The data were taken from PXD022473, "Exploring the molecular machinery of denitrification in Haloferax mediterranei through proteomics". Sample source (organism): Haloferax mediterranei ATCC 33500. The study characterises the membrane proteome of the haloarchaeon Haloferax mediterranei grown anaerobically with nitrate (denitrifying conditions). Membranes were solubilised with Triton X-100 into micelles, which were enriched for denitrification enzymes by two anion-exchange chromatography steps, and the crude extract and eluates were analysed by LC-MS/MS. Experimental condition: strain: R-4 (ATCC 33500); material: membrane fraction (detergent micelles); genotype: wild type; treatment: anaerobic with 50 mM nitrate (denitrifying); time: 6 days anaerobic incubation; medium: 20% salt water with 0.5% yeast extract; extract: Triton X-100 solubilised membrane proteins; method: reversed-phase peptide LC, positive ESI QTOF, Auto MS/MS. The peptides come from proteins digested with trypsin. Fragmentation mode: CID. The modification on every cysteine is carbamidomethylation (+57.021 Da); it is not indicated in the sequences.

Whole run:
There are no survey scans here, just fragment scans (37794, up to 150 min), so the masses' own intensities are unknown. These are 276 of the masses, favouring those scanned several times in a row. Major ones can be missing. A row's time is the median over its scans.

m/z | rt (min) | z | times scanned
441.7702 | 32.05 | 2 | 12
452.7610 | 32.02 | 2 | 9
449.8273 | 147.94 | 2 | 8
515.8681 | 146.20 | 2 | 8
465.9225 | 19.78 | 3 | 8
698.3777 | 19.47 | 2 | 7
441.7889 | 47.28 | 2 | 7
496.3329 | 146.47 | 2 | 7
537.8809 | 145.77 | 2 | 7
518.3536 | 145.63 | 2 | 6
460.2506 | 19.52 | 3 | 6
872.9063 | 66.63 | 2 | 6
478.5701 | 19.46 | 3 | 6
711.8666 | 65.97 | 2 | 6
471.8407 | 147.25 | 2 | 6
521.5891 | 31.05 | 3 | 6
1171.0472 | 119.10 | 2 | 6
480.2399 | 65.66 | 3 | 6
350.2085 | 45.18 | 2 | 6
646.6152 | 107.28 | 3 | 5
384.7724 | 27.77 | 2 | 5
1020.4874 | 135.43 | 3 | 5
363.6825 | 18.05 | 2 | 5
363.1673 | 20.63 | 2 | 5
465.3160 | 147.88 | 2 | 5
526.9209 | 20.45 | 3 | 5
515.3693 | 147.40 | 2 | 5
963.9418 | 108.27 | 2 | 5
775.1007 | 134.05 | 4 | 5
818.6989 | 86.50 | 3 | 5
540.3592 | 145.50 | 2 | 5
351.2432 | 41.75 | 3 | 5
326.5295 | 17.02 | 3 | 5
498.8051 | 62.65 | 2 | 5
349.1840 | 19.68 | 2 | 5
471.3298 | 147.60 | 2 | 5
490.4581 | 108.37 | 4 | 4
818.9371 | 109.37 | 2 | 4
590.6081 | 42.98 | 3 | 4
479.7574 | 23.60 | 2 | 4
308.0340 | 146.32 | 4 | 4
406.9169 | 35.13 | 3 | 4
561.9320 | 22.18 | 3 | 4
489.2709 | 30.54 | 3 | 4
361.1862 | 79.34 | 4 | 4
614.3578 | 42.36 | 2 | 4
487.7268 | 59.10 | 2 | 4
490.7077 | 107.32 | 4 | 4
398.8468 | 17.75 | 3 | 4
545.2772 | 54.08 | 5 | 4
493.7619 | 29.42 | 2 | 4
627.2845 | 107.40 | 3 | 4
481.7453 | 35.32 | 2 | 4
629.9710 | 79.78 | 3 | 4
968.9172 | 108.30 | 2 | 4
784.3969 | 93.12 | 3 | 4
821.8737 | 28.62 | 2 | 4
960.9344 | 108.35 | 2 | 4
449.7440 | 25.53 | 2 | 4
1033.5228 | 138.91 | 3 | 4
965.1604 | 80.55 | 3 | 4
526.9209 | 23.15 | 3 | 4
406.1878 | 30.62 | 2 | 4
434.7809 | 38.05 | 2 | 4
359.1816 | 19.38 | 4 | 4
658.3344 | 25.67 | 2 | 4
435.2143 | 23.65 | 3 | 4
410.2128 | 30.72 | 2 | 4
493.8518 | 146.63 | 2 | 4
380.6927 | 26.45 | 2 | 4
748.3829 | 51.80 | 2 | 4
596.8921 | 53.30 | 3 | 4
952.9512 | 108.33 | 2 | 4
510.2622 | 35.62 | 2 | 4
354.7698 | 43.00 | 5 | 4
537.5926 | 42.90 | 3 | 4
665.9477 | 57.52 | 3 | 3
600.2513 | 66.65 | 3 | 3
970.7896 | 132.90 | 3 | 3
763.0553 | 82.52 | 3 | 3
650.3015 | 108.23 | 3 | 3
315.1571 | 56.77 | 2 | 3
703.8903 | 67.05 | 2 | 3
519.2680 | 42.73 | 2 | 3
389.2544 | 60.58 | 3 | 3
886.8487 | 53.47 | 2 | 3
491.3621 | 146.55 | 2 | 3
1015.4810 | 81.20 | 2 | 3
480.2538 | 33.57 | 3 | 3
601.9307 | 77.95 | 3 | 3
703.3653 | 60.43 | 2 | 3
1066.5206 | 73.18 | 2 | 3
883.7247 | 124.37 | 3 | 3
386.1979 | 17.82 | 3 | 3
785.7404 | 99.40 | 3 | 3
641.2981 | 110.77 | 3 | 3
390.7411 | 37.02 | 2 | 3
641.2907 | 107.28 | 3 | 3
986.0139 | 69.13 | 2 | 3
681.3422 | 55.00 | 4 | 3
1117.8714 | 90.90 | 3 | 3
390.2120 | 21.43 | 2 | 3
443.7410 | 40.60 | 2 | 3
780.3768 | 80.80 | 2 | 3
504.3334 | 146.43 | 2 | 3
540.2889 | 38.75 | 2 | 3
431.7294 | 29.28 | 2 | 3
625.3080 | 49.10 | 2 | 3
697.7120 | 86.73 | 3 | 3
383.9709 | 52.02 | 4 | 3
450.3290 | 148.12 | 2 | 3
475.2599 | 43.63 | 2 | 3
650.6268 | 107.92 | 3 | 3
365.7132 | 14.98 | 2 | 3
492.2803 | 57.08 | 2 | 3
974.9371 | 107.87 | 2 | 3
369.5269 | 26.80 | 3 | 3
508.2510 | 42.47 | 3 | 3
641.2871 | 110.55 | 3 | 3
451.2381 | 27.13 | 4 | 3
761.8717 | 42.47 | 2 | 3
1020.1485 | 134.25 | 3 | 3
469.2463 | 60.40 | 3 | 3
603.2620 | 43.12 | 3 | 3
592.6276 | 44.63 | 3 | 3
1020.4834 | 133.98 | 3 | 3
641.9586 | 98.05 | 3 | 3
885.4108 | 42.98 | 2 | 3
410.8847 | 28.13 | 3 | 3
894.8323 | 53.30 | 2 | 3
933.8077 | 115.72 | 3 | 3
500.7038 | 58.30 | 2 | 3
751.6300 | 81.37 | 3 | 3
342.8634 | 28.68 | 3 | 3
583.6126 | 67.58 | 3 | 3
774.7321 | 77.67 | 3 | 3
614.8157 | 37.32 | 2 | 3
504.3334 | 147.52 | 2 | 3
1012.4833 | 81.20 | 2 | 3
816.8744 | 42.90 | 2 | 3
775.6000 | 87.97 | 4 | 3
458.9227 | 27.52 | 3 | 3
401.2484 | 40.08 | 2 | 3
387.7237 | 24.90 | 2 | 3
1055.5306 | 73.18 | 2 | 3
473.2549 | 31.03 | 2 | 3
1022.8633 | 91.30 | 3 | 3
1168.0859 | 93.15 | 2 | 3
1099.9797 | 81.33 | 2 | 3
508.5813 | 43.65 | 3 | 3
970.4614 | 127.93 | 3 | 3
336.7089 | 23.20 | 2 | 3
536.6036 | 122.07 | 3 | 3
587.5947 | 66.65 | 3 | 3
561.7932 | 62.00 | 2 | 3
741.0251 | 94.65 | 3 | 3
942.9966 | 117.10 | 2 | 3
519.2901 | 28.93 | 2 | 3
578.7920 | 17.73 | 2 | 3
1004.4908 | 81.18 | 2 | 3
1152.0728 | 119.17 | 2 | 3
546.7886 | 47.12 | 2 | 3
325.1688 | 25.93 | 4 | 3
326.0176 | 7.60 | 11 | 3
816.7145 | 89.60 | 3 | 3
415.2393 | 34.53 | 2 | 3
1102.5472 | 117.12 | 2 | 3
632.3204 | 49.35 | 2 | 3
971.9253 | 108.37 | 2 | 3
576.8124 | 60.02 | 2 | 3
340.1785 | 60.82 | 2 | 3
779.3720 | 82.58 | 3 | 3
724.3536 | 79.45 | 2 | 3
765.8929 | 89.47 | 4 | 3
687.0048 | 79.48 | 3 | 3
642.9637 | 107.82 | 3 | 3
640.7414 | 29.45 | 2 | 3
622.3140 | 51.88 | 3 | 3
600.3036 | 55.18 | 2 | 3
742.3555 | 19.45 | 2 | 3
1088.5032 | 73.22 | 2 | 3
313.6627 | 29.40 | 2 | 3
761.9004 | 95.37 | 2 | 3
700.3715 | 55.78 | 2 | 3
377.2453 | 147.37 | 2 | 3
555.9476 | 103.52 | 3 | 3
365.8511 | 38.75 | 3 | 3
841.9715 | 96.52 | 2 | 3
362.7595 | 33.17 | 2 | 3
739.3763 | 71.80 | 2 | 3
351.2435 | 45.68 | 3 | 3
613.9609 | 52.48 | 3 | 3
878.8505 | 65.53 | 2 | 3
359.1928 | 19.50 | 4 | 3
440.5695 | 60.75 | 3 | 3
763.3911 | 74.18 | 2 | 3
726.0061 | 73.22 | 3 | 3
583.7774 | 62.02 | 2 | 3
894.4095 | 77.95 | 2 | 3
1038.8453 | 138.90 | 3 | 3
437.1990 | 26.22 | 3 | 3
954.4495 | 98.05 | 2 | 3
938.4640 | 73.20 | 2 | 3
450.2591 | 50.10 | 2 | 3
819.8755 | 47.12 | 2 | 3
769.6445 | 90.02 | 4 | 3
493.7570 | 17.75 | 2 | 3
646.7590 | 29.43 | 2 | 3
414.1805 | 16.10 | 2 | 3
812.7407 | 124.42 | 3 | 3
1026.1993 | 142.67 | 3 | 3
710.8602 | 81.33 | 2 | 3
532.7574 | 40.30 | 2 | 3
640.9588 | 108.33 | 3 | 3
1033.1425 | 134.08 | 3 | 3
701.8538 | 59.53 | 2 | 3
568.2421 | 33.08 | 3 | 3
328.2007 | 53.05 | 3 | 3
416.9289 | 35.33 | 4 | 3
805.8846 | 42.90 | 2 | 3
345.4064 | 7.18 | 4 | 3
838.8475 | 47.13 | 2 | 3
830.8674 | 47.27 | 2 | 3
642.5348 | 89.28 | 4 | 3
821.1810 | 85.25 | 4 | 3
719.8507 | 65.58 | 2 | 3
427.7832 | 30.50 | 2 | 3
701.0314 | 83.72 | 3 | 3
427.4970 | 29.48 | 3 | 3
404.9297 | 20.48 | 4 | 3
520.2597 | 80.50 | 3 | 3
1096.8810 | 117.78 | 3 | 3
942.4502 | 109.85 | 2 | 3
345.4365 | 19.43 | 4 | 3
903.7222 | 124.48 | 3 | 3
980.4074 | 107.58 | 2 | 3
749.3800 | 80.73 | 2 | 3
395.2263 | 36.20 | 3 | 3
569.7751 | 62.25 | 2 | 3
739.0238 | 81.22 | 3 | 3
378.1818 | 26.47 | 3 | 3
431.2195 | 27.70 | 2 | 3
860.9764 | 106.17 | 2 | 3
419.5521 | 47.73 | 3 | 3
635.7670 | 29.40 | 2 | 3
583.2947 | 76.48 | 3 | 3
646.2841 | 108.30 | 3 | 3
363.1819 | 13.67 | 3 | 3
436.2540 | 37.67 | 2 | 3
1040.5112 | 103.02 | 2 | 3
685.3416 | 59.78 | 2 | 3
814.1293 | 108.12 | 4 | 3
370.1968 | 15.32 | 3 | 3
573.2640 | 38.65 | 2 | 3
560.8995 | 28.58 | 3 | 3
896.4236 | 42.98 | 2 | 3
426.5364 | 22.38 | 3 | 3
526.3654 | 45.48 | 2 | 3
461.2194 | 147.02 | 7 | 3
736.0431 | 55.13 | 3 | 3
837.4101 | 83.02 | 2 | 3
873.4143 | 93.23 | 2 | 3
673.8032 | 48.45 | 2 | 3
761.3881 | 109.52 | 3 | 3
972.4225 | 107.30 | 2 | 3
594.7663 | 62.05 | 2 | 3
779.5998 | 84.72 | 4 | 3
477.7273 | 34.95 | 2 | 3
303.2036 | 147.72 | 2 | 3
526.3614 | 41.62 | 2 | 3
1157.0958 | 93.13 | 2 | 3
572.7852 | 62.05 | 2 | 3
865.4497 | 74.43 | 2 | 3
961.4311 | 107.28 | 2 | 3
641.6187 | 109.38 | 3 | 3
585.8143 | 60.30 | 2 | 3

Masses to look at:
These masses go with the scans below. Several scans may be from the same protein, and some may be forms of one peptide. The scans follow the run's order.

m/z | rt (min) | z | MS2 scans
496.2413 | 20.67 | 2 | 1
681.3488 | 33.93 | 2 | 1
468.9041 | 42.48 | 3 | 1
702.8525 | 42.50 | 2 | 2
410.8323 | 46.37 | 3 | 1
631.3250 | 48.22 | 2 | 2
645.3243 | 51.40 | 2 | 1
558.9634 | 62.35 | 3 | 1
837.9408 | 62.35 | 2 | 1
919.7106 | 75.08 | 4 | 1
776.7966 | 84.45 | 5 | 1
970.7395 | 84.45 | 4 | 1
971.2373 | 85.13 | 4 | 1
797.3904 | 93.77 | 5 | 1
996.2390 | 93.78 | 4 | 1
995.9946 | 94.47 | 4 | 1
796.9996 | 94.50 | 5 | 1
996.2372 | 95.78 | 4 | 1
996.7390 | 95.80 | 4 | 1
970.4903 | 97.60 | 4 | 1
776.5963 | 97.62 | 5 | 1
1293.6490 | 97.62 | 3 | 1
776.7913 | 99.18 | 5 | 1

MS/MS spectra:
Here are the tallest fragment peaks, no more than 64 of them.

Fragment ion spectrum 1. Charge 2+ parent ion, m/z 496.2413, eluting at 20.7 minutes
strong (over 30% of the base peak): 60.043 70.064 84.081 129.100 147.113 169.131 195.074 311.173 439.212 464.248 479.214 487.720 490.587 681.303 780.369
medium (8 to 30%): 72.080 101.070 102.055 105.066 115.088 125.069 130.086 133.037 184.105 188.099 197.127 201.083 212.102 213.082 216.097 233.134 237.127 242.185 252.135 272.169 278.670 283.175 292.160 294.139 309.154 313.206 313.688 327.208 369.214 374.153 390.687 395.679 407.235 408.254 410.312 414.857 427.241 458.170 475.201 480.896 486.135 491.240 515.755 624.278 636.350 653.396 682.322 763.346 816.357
Peptide matches:
- NPVGCGPYK, almost certain
Source protein: ABC transporter substrate-binding protein (dppA, I3R0P6)
Explained peaks: 70.064 -> immonium P, 72.080 -> immonium V, 84.081 -> immonium K-17, 129.100 -> y1-18, 130.086 -> y1-17, 147.113 -> y1, 169.131 -> int. PV-28, 184.105 -> a2, 195.074 -> b2-17, 197.127 -> int. PV, 212.102 -> b2, 283.175 -> a3, 294.139 -> b3-17, 311.173 -> b3, 390.687 -> y7(2+), 439.212 -> y8(2+), 464.248 -> y4, 487.720 -> precursor-17(2+), 624.278 -> y5, 681.303 -> y6, 763.346 -> y7-17, 780.369 -> y7

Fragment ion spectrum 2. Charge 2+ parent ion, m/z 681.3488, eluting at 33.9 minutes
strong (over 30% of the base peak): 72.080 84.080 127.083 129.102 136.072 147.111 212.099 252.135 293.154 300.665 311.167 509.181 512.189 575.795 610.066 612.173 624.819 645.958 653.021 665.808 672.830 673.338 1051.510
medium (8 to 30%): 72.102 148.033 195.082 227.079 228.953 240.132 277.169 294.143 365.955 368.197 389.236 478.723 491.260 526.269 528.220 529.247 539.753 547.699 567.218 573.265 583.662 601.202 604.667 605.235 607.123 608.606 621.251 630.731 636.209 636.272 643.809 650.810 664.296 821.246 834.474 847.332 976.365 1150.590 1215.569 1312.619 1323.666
Compared with scan 1, the neutral mass is about 370.21 Da heavier. Recurring here: that scan's b2, b3 and y1. Moved by the same mass, divided by the ion's charge: that scan's y4 to 834.474 (y7 here), y6 to 1051.510 (y9 here), y7 to 1150.590 (y10 here), y7(2+) to 575.795 (y10(2+) here).
Peptide matches:
- NPVGCGPYKLEK, almost certain
Source protein: ABC transporter substrate-binding protein (dppA, I3R0P6)
Explained peaks: 72.080 -> immonium V, 84.080 -> immonium K-17, 129.102 -> y1-18, 136.072 -> immonium Y, 147.111 -> y1, 212.099 -> b2, 293.154 -> b3-18, 294.143 -> b3-17, 311.167 -> b3, 368.197 -> b4, 389.236 -> y3, 478.723 -> b9-17(2+), 526.269 -> y9(2+), 528.220 -> b5, 575.795 -> y10(2+), 664.296 -> b7-18, 672.830 -> precursor-17(2+), 673.338 -> precursor-17(2+) isotope, 834.474 -> y7, 1051.510 -> y9, 1150.590 -> y10, 1215.569 -> b11

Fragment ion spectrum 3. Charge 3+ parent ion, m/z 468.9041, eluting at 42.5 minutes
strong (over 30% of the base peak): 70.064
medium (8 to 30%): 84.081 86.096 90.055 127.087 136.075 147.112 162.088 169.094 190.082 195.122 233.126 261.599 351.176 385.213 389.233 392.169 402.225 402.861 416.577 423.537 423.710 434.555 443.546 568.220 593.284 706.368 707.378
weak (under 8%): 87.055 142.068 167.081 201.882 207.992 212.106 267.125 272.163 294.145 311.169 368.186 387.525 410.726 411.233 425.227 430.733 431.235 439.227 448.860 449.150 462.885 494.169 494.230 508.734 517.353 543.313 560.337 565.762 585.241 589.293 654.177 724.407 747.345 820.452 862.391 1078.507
Against scan 2, this peptide measures about 43.01 Da heavier. The peaks in common include that scan's b3, y1 and y3.
Peptide matches:
- NPVGCGPYK[Carbamyl]LEK, highly likely
Source protein: ABC transporter substrate-binding protein (dppA, I3R0P6)
Explained peaks: 70.064 -> immonium P, 84.081 -> immonium K-17, 86.096 -> immonium L/I, 87.055 -> a1, 136.075 -> immonium Y, 147.112 -> y1, 195.122 -> y3(2+), 272.163 -> y4-17(2+), 294.145 -> b3-17, 311.169 -> b3, 368.186 -> b4, 389.233 -> y3, 410.726 -> y6(2+), 430.733 -> y7-17(2+), 431.235 -> y7-17(2+) isotope, 508.734 -> b9(2+), 543.313 -> y4-17, 560.337 -> y4, 568.220 -> b6-17, 585.241 -> b6, 706.368 -> y5-17, 820.452 -> y6

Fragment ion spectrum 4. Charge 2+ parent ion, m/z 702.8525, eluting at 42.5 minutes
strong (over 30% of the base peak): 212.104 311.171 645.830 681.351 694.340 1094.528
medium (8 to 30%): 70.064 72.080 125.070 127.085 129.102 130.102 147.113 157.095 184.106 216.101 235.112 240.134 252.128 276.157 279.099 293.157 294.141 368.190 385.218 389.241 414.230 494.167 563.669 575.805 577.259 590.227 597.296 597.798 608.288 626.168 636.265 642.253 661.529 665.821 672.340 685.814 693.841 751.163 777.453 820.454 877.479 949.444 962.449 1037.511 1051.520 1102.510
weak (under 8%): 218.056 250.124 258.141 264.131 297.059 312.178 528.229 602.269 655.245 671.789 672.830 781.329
Same neutral mass as scan 3, in a different charge state and at about the same time. The peaks in common include scan 3's b3, b4, y1, y3 and y6.
Peptide matches:
- NPVGCGPYK[Carbamyl]LEK, highly likely
Source protein: ABC transporter substrate-binding protein (dppA, I3R0P6)
Explained peaks: 70.064 -> immonium P, 72.080 -> immonium V, 129.102 -> y1-18, 147.113 -> y1, 184.106 -> a2, 212.104 -> b2, 258.141 -> y2-18, 276.157 -> y2, 293.157 -> b3-18, 294.141 -> b3-17, 311.171 -> b3, 368.190 -> b4, 389.241 -> y3, 528.229 -> b5, 597.296 -> y10(2+), 645.830 -> y11(2+), 693.841 -> precursor-18(2+), 694.340 -> precursor-17(2+), 820.454 -> y6, 877.479 -> y7, 1037.511 -> y8, 1094.528 -> y9

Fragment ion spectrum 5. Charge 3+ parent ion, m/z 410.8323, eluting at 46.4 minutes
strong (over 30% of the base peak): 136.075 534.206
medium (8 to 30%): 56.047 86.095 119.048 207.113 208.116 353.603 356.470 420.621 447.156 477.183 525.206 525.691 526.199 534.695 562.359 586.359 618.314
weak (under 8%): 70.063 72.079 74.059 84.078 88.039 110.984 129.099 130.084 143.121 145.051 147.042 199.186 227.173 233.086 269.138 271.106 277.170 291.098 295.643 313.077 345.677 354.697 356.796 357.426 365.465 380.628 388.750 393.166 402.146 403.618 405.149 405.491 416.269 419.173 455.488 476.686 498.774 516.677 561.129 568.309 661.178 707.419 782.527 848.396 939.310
Peptide matches: no peptide assigned

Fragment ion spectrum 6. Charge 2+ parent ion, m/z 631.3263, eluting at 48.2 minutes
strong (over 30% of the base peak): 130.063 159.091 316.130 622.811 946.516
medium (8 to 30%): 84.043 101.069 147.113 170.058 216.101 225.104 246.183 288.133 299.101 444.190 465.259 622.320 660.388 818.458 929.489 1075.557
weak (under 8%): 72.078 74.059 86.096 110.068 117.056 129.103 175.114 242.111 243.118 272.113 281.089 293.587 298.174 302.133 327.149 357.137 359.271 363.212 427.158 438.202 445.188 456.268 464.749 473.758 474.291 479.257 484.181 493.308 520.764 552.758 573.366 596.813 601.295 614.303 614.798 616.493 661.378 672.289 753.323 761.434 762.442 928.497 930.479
Peptide matches:
- WEQGTSVDIVK, almost certain
Source protein: ABC transporter substrate-binding protein (dppA, I3R0P6)
Explained peaks: 72.078 -> immonium V, 74.059 -> immonium T, 84.043 -> immonium E-18, 86.096 -> immonium L/I, 101.069 -> immonium Q, 129.103 -> y1-18, 147.113 -> y1, 159.091 -> immonium W, 246.183 -> y2, 288.133 -> a2, 302.133 -> int. SVD, 316.130 -> b2, 359.271 -> y3, 427.158 -> b3-17, 444.190 -> b3, 465.259 -> y9-17(2+), 473.758 -> y9(2+), 474.291 -> y4, 484.181 -> b4-17, 573.366 -> y5, 622.320 -> precursor-18(2+), 622.811 -> precursor-17(2+), 660.388 -> y6, 761.434 -> y7, 818.458 -> y8, 928.497 -> y9-18, 929.489 -> y9-17, 946.516 -> y9, 1075.557 -> y10

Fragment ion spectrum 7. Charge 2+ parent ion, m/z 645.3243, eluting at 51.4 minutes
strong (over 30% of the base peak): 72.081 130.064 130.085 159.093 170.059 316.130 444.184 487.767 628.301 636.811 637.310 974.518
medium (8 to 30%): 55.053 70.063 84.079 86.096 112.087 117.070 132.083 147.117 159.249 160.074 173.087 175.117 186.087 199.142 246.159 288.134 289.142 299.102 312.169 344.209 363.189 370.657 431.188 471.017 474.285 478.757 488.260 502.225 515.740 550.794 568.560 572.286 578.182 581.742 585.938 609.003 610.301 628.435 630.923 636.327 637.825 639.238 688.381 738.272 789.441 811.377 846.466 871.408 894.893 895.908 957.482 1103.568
Against scan 6, the neutral mass is about 28.00 Da heavier. Shared peaks include scan 6's b2, b3 and y4. Shifted by that mass, divided by the ion's charge: scan 6's y6 to 688.381, y7 to 789.441, y8 to 846.466, y9 to 974.518, y9(2+) to 487.767.
Peptide matches:
- WEQGTS[Formyl]VDIVK, highly likely
Source protein: ABC transporter substrate-binding protein (dppA, I3R0P6)
Explained peaks: 72.081 -> immonium V, 86.096 -> immonium L/I, 130.085 -> y1-17, 159.093 -> immonium W, 288.134 -> a2, 316.130 -> b2, 444.184 -> b3, 474.285 -> y4, 478.757 -> y9-18(2+), 487.767 -> y9(2+), 636.327 -> precursor-18(2+), 636.811 -> precursor-17(2+), 637.310 -> precursor-17(2+) isotope, 688.381 -> y6, 789.441 -> y7, 846.466 -> y8, 957.482 -> y9-17, 974.518 -> y9, 1103.568 -> y10

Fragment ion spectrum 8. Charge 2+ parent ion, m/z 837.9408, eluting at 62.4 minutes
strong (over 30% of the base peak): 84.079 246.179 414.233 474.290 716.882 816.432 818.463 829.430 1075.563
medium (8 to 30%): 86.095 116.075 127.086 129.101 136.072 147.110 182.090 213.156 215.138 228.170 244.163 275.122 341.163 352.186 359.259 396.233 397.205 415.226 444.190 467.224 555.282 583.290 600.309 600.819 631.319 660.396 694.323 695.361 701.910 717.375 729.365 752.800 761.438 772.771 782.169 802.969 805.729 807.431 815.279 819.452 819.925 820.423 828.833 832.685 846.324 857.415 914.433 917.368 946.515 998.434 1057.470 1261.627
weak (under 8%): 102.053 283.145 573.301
Compared with scan 6, this peptide measures about 413.23 Da heavier. Recurring here: that scan's y1, y2, y4, y6, y7, y8, y9 and y10. Shifted by that mass: scan 6's b2 to 729.365 (b5 here), b3 to 857.415 (b6 here).
Peptide matches:
- [Carbamyl]-LEKWEQGTSVDIVK, about even
- LEK[Carbamyl]WEQGTSVDIVK, less likely
Source protein: ABC transporter substrate-binding protein (dppA, I3R0P6)
Explained peaks, assuming the first: 84.079 -> immonium K-17, 86.095 -> immonium L/I, 129.101 -> a1, 147.110 -> y1, 228.170 -> y2-18, 246.179 -> y2, 359.259 -> y3, 397.205 -> b3-17, 414.233 -> b3, 474.290 -> y4, 583.290 -> b4-17, 600.309 -> b4, 631.319 -> y11(2+), 660.396 -> y6, 695.361 -> y12(2+), 729.365 -> b5, 761.438 -> y7, 818.463 -> y8, 829.430 -> precursor-17(2+), 857.415 -> b6, 914.433 -> b7, 946.515 -> y9, 1075.563 -> y10, 1261.627 -> y11

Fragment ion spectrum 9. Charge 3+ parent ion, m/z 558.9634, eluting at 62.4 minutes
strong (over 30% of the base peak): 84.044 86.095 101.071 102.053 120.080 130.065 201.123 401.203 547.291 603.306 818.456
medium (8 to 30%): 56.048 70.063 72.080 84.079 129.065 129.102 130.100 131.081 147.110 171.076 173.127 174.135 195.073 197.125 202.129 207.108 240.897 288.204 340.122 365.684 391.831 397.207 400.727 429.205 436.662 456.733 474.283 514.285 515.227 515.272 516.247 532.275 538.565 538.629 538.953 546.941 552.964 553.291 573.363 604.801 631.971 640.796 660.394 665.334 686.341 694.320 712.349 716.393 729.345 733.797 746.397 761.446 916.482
Peptide matches:
- LEK[Carbamyl]WEQGTSVDIVK, less likely
- [Carbamyl]-LEKWEQGTSVDIVK, less likely
Source protein: ABC transporter substrate-binding protein (dppA, I3R0P6), if the peptide is right
Explained peaks, assuming the first: 72.080 -> immonium V, 84.044 -> immonium E-18, 84.079 -> immonium K-17, 86.095 -> immonium L/I, 101.071 -> immonium Q, 102.053 -> immonium E, 129.102 -> y1-18, 147.110 -> y1, 397.207 -> b3-17, 400.727 -> y8-18(2+), 429.205 -> b6(2+), 474.283 -> y4, 552.964 -> precursor-18(3+), 553.291 -> precursor-17(3+), 573.363 -> y5, 660.394 -> y6, 729.345 -> b5, 761.446 -> y7, 818.456 -> y8

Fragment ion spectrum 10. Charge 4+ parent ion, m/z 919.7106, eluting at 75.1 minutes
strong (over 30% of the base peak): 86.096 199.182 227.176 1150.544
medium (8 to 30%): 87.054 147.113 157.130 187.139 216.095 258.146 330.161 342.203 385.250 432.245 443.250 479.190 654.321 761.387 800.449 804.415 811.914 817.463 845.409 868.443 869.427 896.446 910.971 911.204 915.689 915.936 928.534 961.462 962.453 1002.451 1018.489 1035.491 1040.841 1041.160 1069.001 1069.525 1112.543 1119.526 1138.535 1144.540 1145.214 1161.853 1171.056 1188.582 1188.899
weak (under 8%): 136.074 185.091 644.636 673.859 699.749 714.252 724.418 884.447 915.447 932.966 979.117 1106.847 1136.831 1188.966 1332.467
Peptide matches:
- LLDTLSVVHETETTTNGEGEEVETYKPGTLGVEK, highly likely
Source protein: ABC transporter substrate-binding protein (dppA, I3R0P6)
Explained peaks: 86.096 -> immonium L/I, 136.074 -> immonium Y, 147.113 -> y1, 199.182 -> a2, 227.176 -> b2, 258.146 -> y2-18, 342.203 -> b3, 432.245 -> y4, 443.250 -> b4, 724.418 -> b7-18, 761.387 -> b14-18(2+), 800.449 -> y8, 811.914 -> b15-18(2+), 868.443 -> y16(2+), 869.427 -> b16-17(2+), 915.447 -> precursor-17(4+), 915.689 -> precursor-17(4+) isotope, 915.936 -> precursor-17(4+) 2nd isotope, 928.534 -> y9, 932.966 -> y17(2+), 961.462 -> y18(2+), 962.453 -> b18-17(2+), 1018.489 -> y19(2+), 1040.841 -> y29(3+), 1069.001 -> y20(2+), 1119.526 -> y21(2+), 1150.544 -> y32(3+)

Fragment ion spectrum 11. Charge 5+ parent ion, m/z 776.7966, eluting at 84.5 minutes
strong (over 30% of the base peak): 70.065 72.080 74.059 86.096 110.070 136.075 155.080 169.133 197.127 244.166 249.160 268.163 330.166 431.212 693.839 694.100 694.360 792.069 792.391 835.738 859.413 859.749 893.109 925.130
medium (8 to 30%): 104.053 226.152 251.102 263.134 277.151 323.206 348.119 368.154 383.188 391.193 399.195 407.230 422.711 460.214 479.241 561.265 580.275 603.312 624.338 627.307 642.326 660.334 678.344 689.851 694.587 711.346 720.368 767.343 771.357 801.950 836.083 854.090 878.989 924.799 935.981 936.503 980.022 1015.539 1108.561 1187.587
Peptide matches:
- YINSTVTTLDPVAMTDEASNHVVTN[Deamidated]IHQALVHYPK, less likely
- YINSTVTTLDPVAMTDEASNHVVTNIHQALVHYPK via the M+1 peak, less likely
- YINSTVTTLDPVAMTDEASNHVVTNIHQ[Deamidated]ALVHYPK, less likely
- YINSTVTTLDPVAMTDEASN[Deamidated]HVVTNIHQALVHYPK, less likely
Source protein: ABC transporter substrate-binding protein (dppA, I3R0P6), if the peptide is right
Explained peaks, assuming the first: 70.065 -> immonium P, 72.080 -> immonium V, 74.059 -> y1(2+), 86.096 -> immonium L/I, 104.053 -> immonium M, 110.070 -> immonium H, 136.075 -> immonium Y, 169.133 -> int. PV-28, 197.127 -> int. PV, 244.166 -> y2, 249.160 -> a2, 268.163 -> int. PVA, 277.151 -> b2, 330.166 -> int. TLD, 348.119 -> int. MTD, 391.193 -> b3, 407.230 -> y3, 431.212 -> int. TTLD, 460.214 -> b4-18, 561.265 -> b5-18, 624.338 -> y16(3+), 660.334 -> b6-18, 678.344 -> b6, 792.069 -> y21(3+), 801.950 -> y14-17(2+), 835.738 -> y22(3+), 859.413 -> y23(3+), 859.749 -> y23(3+) isotope, 878.989 -> y15(2+), 924.799 -> y25(3+), 925.130 -> y25(3+) isotope, 1108.561 -> b10, 1187.587 -> y21(2+)

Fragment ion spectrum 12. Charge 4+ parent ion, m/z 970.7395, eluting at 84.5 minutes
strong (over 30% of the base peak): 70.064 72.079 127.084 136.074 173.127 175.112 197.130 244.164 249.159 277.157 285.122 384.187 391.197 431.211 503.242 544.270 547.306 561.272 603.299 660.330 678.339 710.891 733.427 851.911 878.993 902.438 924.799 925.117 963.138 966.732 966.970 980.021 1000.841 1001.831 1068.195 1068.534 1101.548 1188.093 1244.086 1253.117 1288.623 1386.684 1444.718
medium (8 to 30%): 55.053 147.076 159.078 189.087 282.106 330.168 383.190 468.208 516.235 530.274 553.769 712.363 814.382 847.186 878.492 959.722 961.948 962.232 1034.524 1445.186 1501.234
Peptide matches:
- YINSTVTTLDPVAMTDEASN[Deamidated]HVVTNIHQALVHYPK, more likely than not
Source protein: ABC transporter substrate-binding protein (dppA, I3R0P6), if the peptide is right
Explained peaks: 70.064 -> immonium P, 72.079 -> immonium V, 136.074 -> immonium Y, 244.164 -> y2, 249.159 -> a2, 277.157 -> b2, 330.168 -> int. TLD, 383.190 -> int. DPVA, 391.197 -> b3, 431.211 -> int. TTLD, 561.272 -> b5-18, 660.330 -> b6-18, 678.339 -> b6, 710.891 -> y12(2+), 878.492 -> y15(2+), 878.993 -> y15(2+) isotope, 924.799 -> y25(3+), 963.138 -> y26(3+), 1000.841 -> y27(3+), 1034.524 -> y28(3+), 1068.195 -> y29(3+), 1068.534 -> y29(3+) isotope, 1244.086 -> y22-18(2+), 1253.117 -> y22(2+), 1288.623 -> y23(2+), 1386.684 -> y25(2+)

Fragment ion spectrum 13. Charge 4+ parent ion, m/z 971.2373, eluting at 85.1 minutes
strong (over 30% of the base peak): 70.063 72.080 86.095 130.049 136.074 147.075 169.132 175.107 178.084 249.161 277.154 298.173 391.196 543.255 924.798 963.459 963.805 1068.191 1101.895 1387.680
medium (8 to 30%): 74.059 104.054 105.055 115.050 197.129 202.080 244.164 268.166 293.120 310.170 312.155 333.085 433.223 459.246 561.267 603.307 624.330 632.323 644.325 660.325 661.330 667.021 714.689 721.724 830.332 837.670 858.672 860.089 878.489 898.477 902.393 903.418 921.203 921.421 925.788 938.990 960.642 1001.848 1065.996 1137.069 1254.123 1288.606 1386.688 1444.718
Peptide matches:
- YINSTVTTLDPVAMTDEASN[Deamidated]HVVTNIHQALVHYPK via the M+2 peak, about even
- YINSTVTTLDPVAMTDEASNHVVTN[Deamidated]IHQALVHYPK via the M+2 peak, less likely
Source protein: ABC transporter substrate-binding protein (dppA, I3R0P6), if the peptide is right
Explained peaks, assuming the first: 70.063 -> immonium P, 72.080 -> immonium V, 74.059 -> y1(2+), 86.095 -> immonium L/I, 104.054 -> immonium M, 136.074 -> immonium Y, 169.132 -> int. PV-28, 197.129 -> int. PV, 202.080 -> int. NS, 244.164 -> y2, 249.161 -> a2, 268.166 -> int. PVA, 277.154 -> b2, 312.155 -> int. DPV, 391.196 -> b3, 561.267 -> b5-18, 624.330 -> y16(3+), 660.325 -> b6-18, 661.330 -> b6-17, 878.489 -> y15(2+), 924.798 -> y25(3+), 1068.191 -> y29(3+), 1137.069 -> y20(2+), 1288.606 -> y23(2+), 1386.688 -> y25(2+)

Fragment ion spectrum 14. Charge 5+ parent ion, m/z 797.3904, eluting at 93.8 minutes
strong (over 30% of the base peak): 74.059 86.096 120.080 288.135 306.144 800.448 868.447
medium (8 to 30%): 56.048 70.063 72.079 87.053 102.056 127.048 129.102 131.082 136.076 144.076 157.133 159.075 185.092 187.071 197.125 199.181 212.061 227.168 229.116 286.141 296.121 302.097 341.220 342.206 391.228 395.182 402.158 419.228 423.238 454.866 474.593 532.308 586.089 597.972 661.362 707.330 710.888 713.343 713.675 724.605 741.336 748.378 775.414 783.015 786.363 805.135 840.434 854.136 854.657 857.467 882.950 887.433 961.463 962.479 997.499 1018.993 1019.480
Peptide matches:
- ASFLLDTLSVVHETETTTN[Deamidated]GEGEEVETYKPGTLGVEK via the M+1 peak, highly likely
Source protein: ABC transporter substrate-binding protein (dppA, I3R0P6)
Explained peaks: 70.063 -> immonium P, 72.079 -> immonium V, 74.059 -> y1(2+), 86.096 -> immonium L/I, 102.056 -> immonium E, 120.080 -> immonium F, 129.102 -> y1-18, 131.082 -> a2, 136.076 -> immonium Y, 159.075 -> b2, 187.071 -> int. GE, 229.116 -> int. LD, 286.141 -> int. GVE, 288.135 -> b3-18, 302.097 -> int. N[Deamidated]GE, 306.144 -> b3, 419.228 -> b4, 532.308 -> b5, 661.362 -> y12(2+), 710.888 -> y13(2+), 713.343 -> y20(3+), 713.675 -> y20(3+) isotope, 748.378 -> b7, 775.414 -> y14(2+), 800.448 -> y8, 868.447 -> y16(2+), 961.463 -> y18(2+), 1018.993 -> y19(2+)

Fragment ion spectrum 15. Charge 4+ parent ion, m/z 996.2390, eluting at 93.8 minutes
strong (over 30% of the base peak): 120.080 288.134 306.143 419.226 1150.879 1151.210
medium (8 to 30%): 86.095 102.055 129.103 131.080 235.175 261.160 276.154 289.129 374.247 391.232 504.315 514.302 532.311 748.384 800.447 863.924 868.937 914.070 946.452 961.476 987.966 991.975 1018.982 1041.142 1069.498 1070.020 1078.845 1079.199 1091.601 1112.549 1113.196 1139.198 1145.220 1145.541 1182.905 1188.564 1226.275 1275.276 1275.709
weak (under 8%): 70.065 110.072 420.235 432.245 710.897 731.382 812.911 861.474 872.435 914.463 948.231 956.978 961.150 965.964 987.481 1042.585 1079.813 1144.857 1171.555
Compared with scan 10, this peptide measures about 306.11 Da heavier. Recurring here: that scan's y4, y8 and y18(2+).
Peptide matches:
- ASFLLDTLSVVHETETTTN[Deamidated]GEGEEVETYKPGTLGVEK, highly likely
Source protein: ABC transporter substrate-binding protein (dppA, I3R0P6)
Explained peaks: 70.065 -> immonium P, 86.095 -> immonium L/I, 102.055 -> immonium E, 110.072 -> immonium H, 120.080 -> immonium F, 129.103 -> y1-18, 131.080 -> a2, 261.160 -> int. FL, 276.154 -> y2, 288.134 -> b3-18, 306.143 -> b3, 391.232 -> a4, 419.226 -> b4, 432.245 -> y4, 504.315 -> a5, 514.302 -> b5-18, 532.311 -> b5, 710.897 -> y13(2+), 748.384 -> b7, 800.447 -> y8, 812.911 -> b15-18(2+), 861.474 -> b8, 872.435 -> b16(2+), 961.476 -> y18(2+), 991.975 -> precursor-17(4+), 1018.982 -> y19(2+), 1041.142 -> y29(3+), 1069.498 -> y20(2+), 1078.845 -> y30(3+), 1091.601 -> y10, 1112.549 -> y31(3+), 1150.879 -> y32(3+), 1151.210 -> y32(3+) isotope, 1188.564 -> y33(3+), 1226.275 -> y34(3+), 1275.276 -> y35(3+)

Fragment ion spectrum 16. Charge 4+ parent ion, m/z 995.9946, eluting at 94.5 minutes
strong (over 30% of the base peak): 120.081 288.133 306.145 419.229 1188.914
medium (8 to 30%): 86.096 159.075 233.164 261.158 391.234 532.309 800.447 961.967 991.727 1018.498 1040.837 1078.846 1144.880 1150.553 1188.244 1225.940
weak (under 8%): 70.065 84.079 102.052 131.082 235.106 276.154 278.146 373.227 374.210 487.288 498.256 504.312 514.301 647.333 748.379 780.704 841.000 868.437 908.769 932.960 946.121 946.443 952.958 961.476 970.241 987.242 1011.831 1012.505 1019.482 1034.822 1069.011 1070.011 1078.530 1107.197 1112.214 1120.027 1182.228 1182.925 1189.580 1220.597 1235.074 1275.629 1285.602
Compared with scan 15, the neutral mass is about 0.98 Da lighter. Recurring here: that scan's b3, b4, b5, b7, y2, y8 and y18(2+). Moved by the same mass, divided by the ion's charge: scan 15's y19(2+) to 1018.498, y20(2+) to 1069.011, y29(3+) to 1040.837, y30(3+) to 1078.530, y31(3+) to 1112.214.
Peptide matches:
- ASFLLDTLSVVHETETTTNGEGEEVETYKPGTLGVEK, highly likely
Source protein: ABC transporter substrate-binding protein (dppA, I3R0P6)
Explained peaks: 70.065 -> immonium P, 86.096 -> immonium L/I, 120.081 -> immonium F, 131.082 -> a2, 159.075 -> b2, 233.164 -> int. FL-28, 235.106 -> int. SF, 261.158 -> int. FL, 276.154 -> y2, 278.146 -> a3, 288.133 -> b3-18, 306.145 -> b3, 391.234 -> a4, 419.229 -> b4, 514.301 -> b5-18, 532.309 -> b5, 647.333 -> b6, 748.379 -> b7, 800.447 -> y8, 868.437 -> y16(2+), 932.960 -> y17(2+), 952.958 -> y18-17(2+), 961.476 -> y18(2+), 991.727 -> precursor-17(4+), 1011.831 -> y28(3+), 1018.498 -> y19(2+), 1040.837 -> y29(3+), 1069.011 -> y20(2+), 1078.530 -> y30(3+), 1112.214 -> y31(3+), 1150.553 -> y32(3+), 1188.244 -> y33(3+), 1225.940 -> y34(3+)

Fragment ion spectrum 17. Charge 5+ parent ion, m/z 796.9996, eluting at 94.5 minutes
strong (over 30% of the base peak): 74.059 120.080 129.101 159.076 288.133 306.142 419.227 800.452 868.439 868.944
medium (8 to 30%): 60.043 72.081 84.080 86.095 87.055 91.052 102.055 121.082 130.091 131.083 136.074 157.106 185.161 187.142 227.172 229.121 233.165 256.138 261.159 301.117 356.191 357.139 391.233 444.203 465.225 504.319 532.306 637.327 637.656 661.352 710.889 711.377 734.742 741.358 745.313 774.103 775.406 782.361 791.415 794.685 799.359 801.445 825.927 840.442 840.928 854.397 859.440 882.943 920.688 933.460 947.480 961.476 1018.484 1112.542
The same neutral mass as scan 16, at another charge and at about the same time. Recurring here: that scan's b2, b3, b4, b5, y8, y16(2+), y18(2+) and y19(2+).
Peptide matches:
- ASFLLDTLSVVHETETTTNGEGEEVETYKPGTLGVEK, highly likely
Source protein: ABC transporter substrate-binding protein (dppA, I3R0P6)
Explained peaks: 60.043 -> immonium S, 72.081 -> immonium V, 74.059 -> y1(2+), 84.080 -> immonium K-17, 86.095 -> immonium L/I, 87.055 -> immonium N, 102.055 -> immonium E, 120.080 -> immonium F, 121.082 -> immonium F isotope, 129.101 -> y1-18, 131.083 -> a2, 136.074 -> immonium Y, 159.076 -> b2, 233.165 -> int. FL-28, 261.159 -> int. FL, 288.133 -> b3-18, 306.142 -> b3, 391.233 -> a4, 419.227 -> b4, 504.319 -> a5, 532.306 -> b5, 661.352 -> y12(2+), 710.889 -> y13(2+), 775.406 -> y14(2+), 800.452 -> y8, 859.440 -> y16-18(2+), 868.439 -> y16(2+), 868.944 -> y16(2+) isotope, 961.476 -> y18(2+), 1018.484 -> y19(2+), 1112.542 -> b31(3+)

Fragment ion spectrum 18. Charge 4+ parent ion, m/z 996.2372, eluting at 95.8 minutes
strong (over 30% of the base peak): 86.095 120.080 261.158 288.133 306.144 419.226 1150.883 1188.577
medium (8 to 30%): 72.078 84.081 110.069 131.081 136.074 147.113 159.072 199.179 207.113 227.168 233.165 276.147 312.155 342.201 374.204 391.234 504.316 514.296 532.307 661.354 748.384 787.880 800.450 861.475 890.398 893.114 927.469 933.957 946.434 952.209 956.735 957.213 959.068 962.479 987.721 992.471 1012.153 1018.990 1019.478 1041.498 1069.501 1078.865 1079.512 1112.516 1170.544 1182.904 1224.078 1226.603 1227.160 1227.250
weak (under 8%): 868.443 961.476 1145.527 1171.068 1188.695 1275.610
The same precursor as scan 15, but 2 min later. The peaks in common include scan 15's b8, y8, y18(2+), y19(2+), y20(2+), y30(3+), y32(3+) and y33(3+).
Peptide matches:
- ASFLLDTLSVVHETETTTN[Deamidated]GEGEEVETYKPGTLGVEK, highly likely
Source protein: ABC transporter substrate-binding protein (dppA, I3R0P6)
Explained peaks: 72.078 -> immonium V, 84.081 -> immonium K-17, 86.095 -> immonium L/I, 110.069 -> immonium H, 120.080 -> immonium F, 131.081 -> a2, 136.074 -> immonium Y, 147.113 -> y1, 233.165 -> int. FL-28, 261.158 -> int. FL, 288.133 -> b3-18, 306.144 -> b3, 342.201 -> int. LLD, 391.234 -> a4, 419.226 -> b4, 504.316 -> a5, 514.296 -> b5-18, 532.307 -> b5, 661.354 -> y12(2+), 748.384 -> b7, 800.450 -> y8, 861.475 -> b8, 868.443 -> y16(2+), 961.476 -> y18(2+), 1012.153 -> y28(3+), 1018.990 -> y19(2+), 1069.501 -> y20(2+), 1078.865 -> y30(3+), 1150.883 -> y32(3+), 1170.544 -> y22(2+), 1188.577 -> y33(3+)

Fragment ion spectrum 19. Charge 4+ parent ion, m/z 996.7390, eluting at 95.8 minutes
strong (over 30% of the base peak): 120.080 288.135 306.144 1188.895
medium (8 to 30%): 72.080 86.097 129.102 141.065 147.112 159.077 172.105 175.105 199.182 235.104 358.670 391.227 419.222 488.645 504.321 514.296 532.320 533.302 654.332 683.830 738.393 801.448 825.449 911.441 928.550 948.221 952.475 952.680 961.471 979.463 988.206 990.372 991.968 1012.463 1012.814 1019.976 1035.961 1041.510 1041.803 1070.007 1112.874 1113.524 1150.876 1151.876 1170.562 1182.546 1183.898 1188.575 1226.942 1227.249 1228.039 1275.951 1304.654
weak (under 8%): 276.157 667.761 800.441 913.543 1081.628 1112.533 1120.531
Peptide matches:
- ASFLLDTLSVVHETETTTN[Deamidated]GEGEEVETYKPGTLGVEK via the M+2 peak, highly likely
Source protein: ABC transporter substrate-binding protein (dppA, I3R0P6)
Explained peaks: 72.080 -> immonium V, 86.097 -> immonium L/I, 120.080 -> immonium F, 129.102 -> y1-18, 141.065 -> b2-18, 147.112 -> y1, 159.077 -> b2, 276.157 -> y2, 288.135 -> b3-18, 306.144 -> b3, 419.222 -> b4, 504.321 -> a5, 514.296 -> b5-18, 532.320 -> b5, 800.441 -> y8, 801.448 -> y8 isotope, 928.550 -> y9, 952.475 -> y18-18(2+), 961.471 -> y18(2+), 991.968 -> precursor-17(4+), 1112.533 -> y31(3+), 1112.874 -> b31(3+), 1150.876 -> y32(3+), 1170.562 -> y22(2+), 1188.575 -> y33(3+), 1304.654 -> y12-17

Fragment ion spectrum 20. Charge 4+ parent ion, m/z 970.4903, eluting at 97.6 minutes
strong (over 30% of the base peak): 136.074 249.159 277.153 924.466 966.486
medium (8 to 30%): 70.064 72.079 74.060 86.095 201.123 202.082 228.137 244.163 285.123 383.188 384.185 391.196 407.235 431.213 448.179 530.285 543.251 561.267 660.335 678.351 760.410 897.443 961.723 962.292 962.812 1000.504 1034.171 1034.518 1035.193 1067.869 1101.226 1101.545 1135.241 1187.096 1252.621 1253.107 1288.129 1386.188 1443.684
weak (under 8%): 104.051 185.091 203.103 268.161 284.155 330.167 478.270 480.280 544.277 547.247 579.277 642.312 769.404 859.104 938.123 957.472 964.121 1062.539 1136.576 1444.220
Peptide matches:
- YINSTVTTLDPVAMTDEASNHVVTNIHQALVHYPK, almost certain
Source protein: ABC transporter substrate-binding protein (dppA, I3R0P6)
Explained peaks: 70.064 -> immonium P, 72.079 -> immonium V, 74.060 -> y1(2+), 86.095 -> immonium L/I, 104.051 -> immonium M, 136.074 -> immonium Y, 185.091 -> int. TT-18, 201.123 -> int. TV, 202.082 -> int. NS, 203.103 -> int. TT, 244.163 -> y2, 249.159 -> a2, 277.153 -> b2, 330.167 -> int. TLD, 383.188 -> int. DPVA, 391.196 -> b3, 407.235 -> y3, 431.213 -> int. TTLD, 478.270 -> y8(2+), 544.277 -> y4, 561.267 -> b5-18, 579.277 -> b5, 660.335 -> b6-18, 678.351 -> b6, 760.410 -> y13(2+), 859.104 -> y23(3+), 924.466 -> y25(3+), 962.812 -> y26(3+), 1000.504 -> y27(3+), 1034.171 -> y28(3+), 1067.869 -> y29(3+), 1136.576 -> y20(2+), 1187.096 -> y21(2+), 1252.621 -> y22(2+), 1288.129 -> y23(2+), 1386.188 -> y25(2+)

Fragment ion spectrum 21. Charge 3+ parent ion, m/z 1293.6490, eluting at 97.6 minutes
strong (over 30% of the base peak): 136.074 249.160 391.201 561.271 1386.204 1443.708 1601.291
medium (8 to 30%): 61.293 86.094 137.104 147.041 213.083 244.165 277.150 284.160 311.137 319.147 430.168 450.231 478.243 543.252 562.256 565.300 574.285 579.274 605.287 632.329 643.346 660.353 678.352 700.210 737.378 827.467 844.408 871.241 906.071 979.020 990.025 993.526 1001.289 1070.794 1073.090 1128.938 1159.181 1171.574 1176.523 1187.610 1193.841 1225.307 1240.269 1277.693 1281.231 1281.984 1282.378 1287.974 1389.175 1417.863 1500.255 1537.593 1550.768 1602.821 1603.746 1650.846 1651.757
The same neutral mass as scan 20, in a different charge state and at about the same time. Recurring here: scan 20's b2, b3, b5, b6, y2 and y25(2+).
Peptide matches:
- YINSTVTTLDPVAMTDEASNHVVTNIHQALVHYPK, highly likely
Source protein: ABC transporter substrate-binding protein (dppA, I3R0P6)
Explained peaks: 86.094 -> immonium L/I, 136.074 -> immonium Y, 244.165 -> y2, 249.160 -> a2, 277.150 -> b2, 391.201 -> b3, 561.271 -> b5-18, 562.256 -> b5-17, 579.274 -> b5, 643.346 -> y5, 660.353 -> y11(2+), 678.352 -> b6, 827.467 -> y7, 979.020 -> y17(2+), 993.526 -> b9, 1171.574 -> b22-18(2+), 1187.610 -> b11-18, 1287.974 -> precursor-17(3+), 1386.204 -> y25(2+), 1443.708 -> y26(2+), 1500.255 -> y27(2+), 1550.768 -> y28(2+), 1601.291 -> y29(2+), 1650.846 -> y30(2+)

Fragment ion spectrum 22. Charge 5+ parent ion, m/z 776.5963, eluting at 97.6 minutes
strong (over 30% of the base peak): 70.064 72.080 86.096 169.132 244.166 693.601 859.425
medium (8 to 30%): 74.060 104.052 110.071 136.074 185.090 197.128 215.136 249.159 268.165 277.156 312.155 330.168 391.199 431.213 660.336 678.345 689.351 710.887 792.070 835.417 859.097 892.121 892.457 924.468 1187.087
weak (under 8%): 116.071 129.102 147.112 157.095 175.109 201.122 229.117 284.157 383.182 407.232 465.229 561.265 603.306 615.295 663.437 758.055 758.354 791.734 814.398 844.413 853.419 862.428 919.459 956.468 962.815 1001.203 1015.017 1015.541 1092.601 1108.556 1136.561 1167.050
The same neutral mass as scan 20, in a different charge state and at about the same time. Recurring here: scan 20's y1(2+), y2, y3, y20(2+), y21(2+), y23(3+), y25(3+) and y26(3+).
Peptide matches:
- YINSTVTTLDPVAMTDEASNHVVTNIHQALVHYPK, highly likely
Source protein: ABC transporter substrate-binding protein (dppA, I3R0P6)
Explained peaks: 70.064 -> immonium P, 72.080 -> immonium V, 74.060 -> y1(2+), 86.096 -> immonium L/I, 104.052 -> immonium M, 110.071 -> immonium H, 129.102 -> y1-18, 136.074 -> immonium Y, 147.112 -> y1, 169.132 -> int. PV-28, 197.128 -> int. PV, 201.122 -> int. TV, 229.117 -> int. LD, 244.166 -> y2, 249.159 -> a2, 268.165 -> int. PVA, 277.156 -> b2, 312.155 -> int. DPV, 330.168 -> int. TLD, 391.199 -> b3, 407.232 -> y3, 431.213 -> int. TTLD, 561.265 -> b5-18, 660.336 -> b6-18, 678.345 -> b6, 710.887 -> y12(2+), 758.055 -> y20(3+), 791.734 -> y21(3+), 792.070 -> y21(3+) isotope, 835.417 -> y22(3+), 859.097 -> y23(3+), 859.425 -> y23(3+) isotope, 862.428 -> b8-18, 892.121 -> y24(3+), 892.457 -> y24(3+) isotope, 924.468 -> y25(3+), 962.815 -> y26(3+), 1092.601 -> y9, 1108.556 -> b10, 1136.561 -> y20(2+), 1187.087 -> y21(2+)

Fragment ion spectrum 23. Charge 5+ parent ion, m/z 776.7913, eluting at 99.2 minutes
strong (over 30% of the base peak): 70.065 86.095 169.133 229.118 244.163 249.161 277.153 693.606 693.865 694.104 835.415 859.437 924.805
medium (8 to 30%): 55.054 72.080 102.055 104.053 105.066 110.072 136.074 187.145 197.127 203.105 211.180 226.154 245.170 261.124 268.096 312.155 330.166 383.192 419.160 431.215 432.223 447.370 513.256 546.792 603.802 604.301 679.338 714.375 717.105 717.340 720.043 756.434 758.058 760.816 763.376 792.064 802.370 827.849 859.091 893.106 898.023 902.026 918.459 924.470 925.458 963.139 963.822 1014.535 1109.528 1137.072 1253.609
Relative to scan 22, this peptide measures about 0.97 Da heavier. The peaks in common include scan 22's b2, y2, y20(3+), y22(3+), y23(3+) and y25(3+). Shifted by that mass: scan 22's b10 to 1109.528.
Peptide matches:
- YIN[Deamidated]STVTTLDPVAMTDEASNHVVTNIHQALVHYPK, more likely than not
Source protein: ABC transporter substrate-binding protein (dppA, I3R0P6), if the peptide is right
Explained peaks: 70.065 -> immonium P, 72.080 -> immonium V, 86.095 -> immonium L/I, 102.055 -> immonium E, 104.053 -> immonium M, 110.072 -> immonium H, 136.074 -> immonium Y, 169.133 -> int. PV-28, 197.127 -> int. PV, 226.154 -> y2-18, 229.118 -> int. IN[Deamidated], 244.163 -> y2, 249.161 -> a2, 261.124 -> int. YP, 277.153 -> b2, 312.155 -> int. DPV, 330.166 -> int. TLD, 383.192 -> int. DPVA, 419.160 -> int. AMTD, 546.792 -> y9(2+), 679.338 -> b6, 756.434 -> y6, 758.058 -> y20(3+), 835.415 -> y22(3+), 859.091 -> y23(3+), 924.470 -> y25(3+), 924.805 -> y25(3+) isotope, 1014.535 -> y18(2+), 1109.528 -> b10

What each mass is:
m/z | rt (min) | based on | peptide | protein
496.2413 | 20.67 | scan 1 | NPVGCGPYK | dppA
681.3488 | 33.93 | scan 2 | NPVGCGPYKLEK | dppA
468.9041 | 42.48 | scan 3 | NPVGCGPYK[Carbamyl]LEK | dppA
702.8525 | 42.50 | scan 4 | NPVGCGPYK[Carbamyl]LEK | dppA
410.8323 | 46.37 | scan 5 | unknown | -
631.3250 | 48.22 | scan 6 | WEQGTSVDIVK | dppA
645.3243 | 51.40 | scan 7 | WEQGTS[Formyl]VDIVK | dppA
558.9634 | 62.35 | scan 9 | LEK[Carbamyl]WEQGTSVDIVK (only a guess) | dppA, if the peptide is right
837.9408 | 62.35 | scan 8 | [Carbamyl]-LEKWEQGTSVDIVK (site uncertain) | dppA
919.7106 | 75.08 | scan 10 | LLDTLSVVHETETTTNGEGEEVETYKPGTLGVEK | dppA
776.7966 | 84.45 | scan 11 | YINSTVTTLDPVAMTDEASNHVVTN[Deamidated]IHQALVHYPK (only a guess) | dppA, if the peptide is right
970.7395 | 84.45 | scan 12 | YINSTVTTLDPVAMTDEASN[Deamidated]HVVTNIHQALVHYPK (uncertain) | dppA, if the peptide is right
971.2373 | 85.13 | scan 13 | YINSTVTTLDPVAMTDEASN[Deamidated]HVVTNIHQALVHYPK via the M+2 peak (only a guess) | dppA, if the peptide is right
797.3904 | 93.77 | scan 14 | ASFLLDTLSVVHETETTTN[Deamidated]GEGEEVETYKPGTLGVEK via the M+1 peak | dppA
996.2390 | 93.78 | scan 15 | ASFLLDTLSVVHETETTTN[Deamidated]GEGEEVETYKPGTLGVEK | dppA
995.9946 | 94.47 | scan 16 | ASFLLDTLSVVHETETTTNGEGEEVETYKPGTLGVEK | dppA
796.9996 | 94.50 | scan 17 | ASFLLDTLSVVHETETTTNGEGEEVETYKPGTLGVEK | dppA
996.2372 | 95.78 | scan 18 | ASFLLDTLSVVHETETTTN[Deamidated]GEGEEVETYKPGTLGVEK | dppA
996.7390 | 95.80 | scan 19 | ASFLLDTLSVVHETETTTN[Deamidated]GEGEEVETYKPGTLGVEK via the M+2 peak | dppA
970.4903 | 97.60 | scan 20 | YINSTVTTLDPVAMTDEASNHVVTNIHQALVHYPK | dppA
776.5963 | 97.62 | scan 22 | YINSTVTTLDPVAMTDEASNHVVTNIHQALVHYPK | dppA
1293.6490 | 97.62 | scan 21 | YINSTVTTLDPVAMTDEASNHVVTNIHQALVHYPK | dppA
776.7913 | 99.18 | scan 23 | YIN[Deamidated]STVTTLDPVAMTDEASNHVVTNIHQALVHYPK (uncertain) | dppA, if the peptide is right

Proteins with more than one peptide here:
- Scans 1, 2, 3, 4, 6, 7, 8, 10, 14, 15, 16, 17, 18, 19, 20, 21 and 22: 7 peptides of ABC transporter substrate-binding protein (dppA, I3R0P6). These scans cover residues 61-95, 153-189 and 242-264 of its 615 residues. Scans 9, 11, 12, 13 and 23 may belong here too.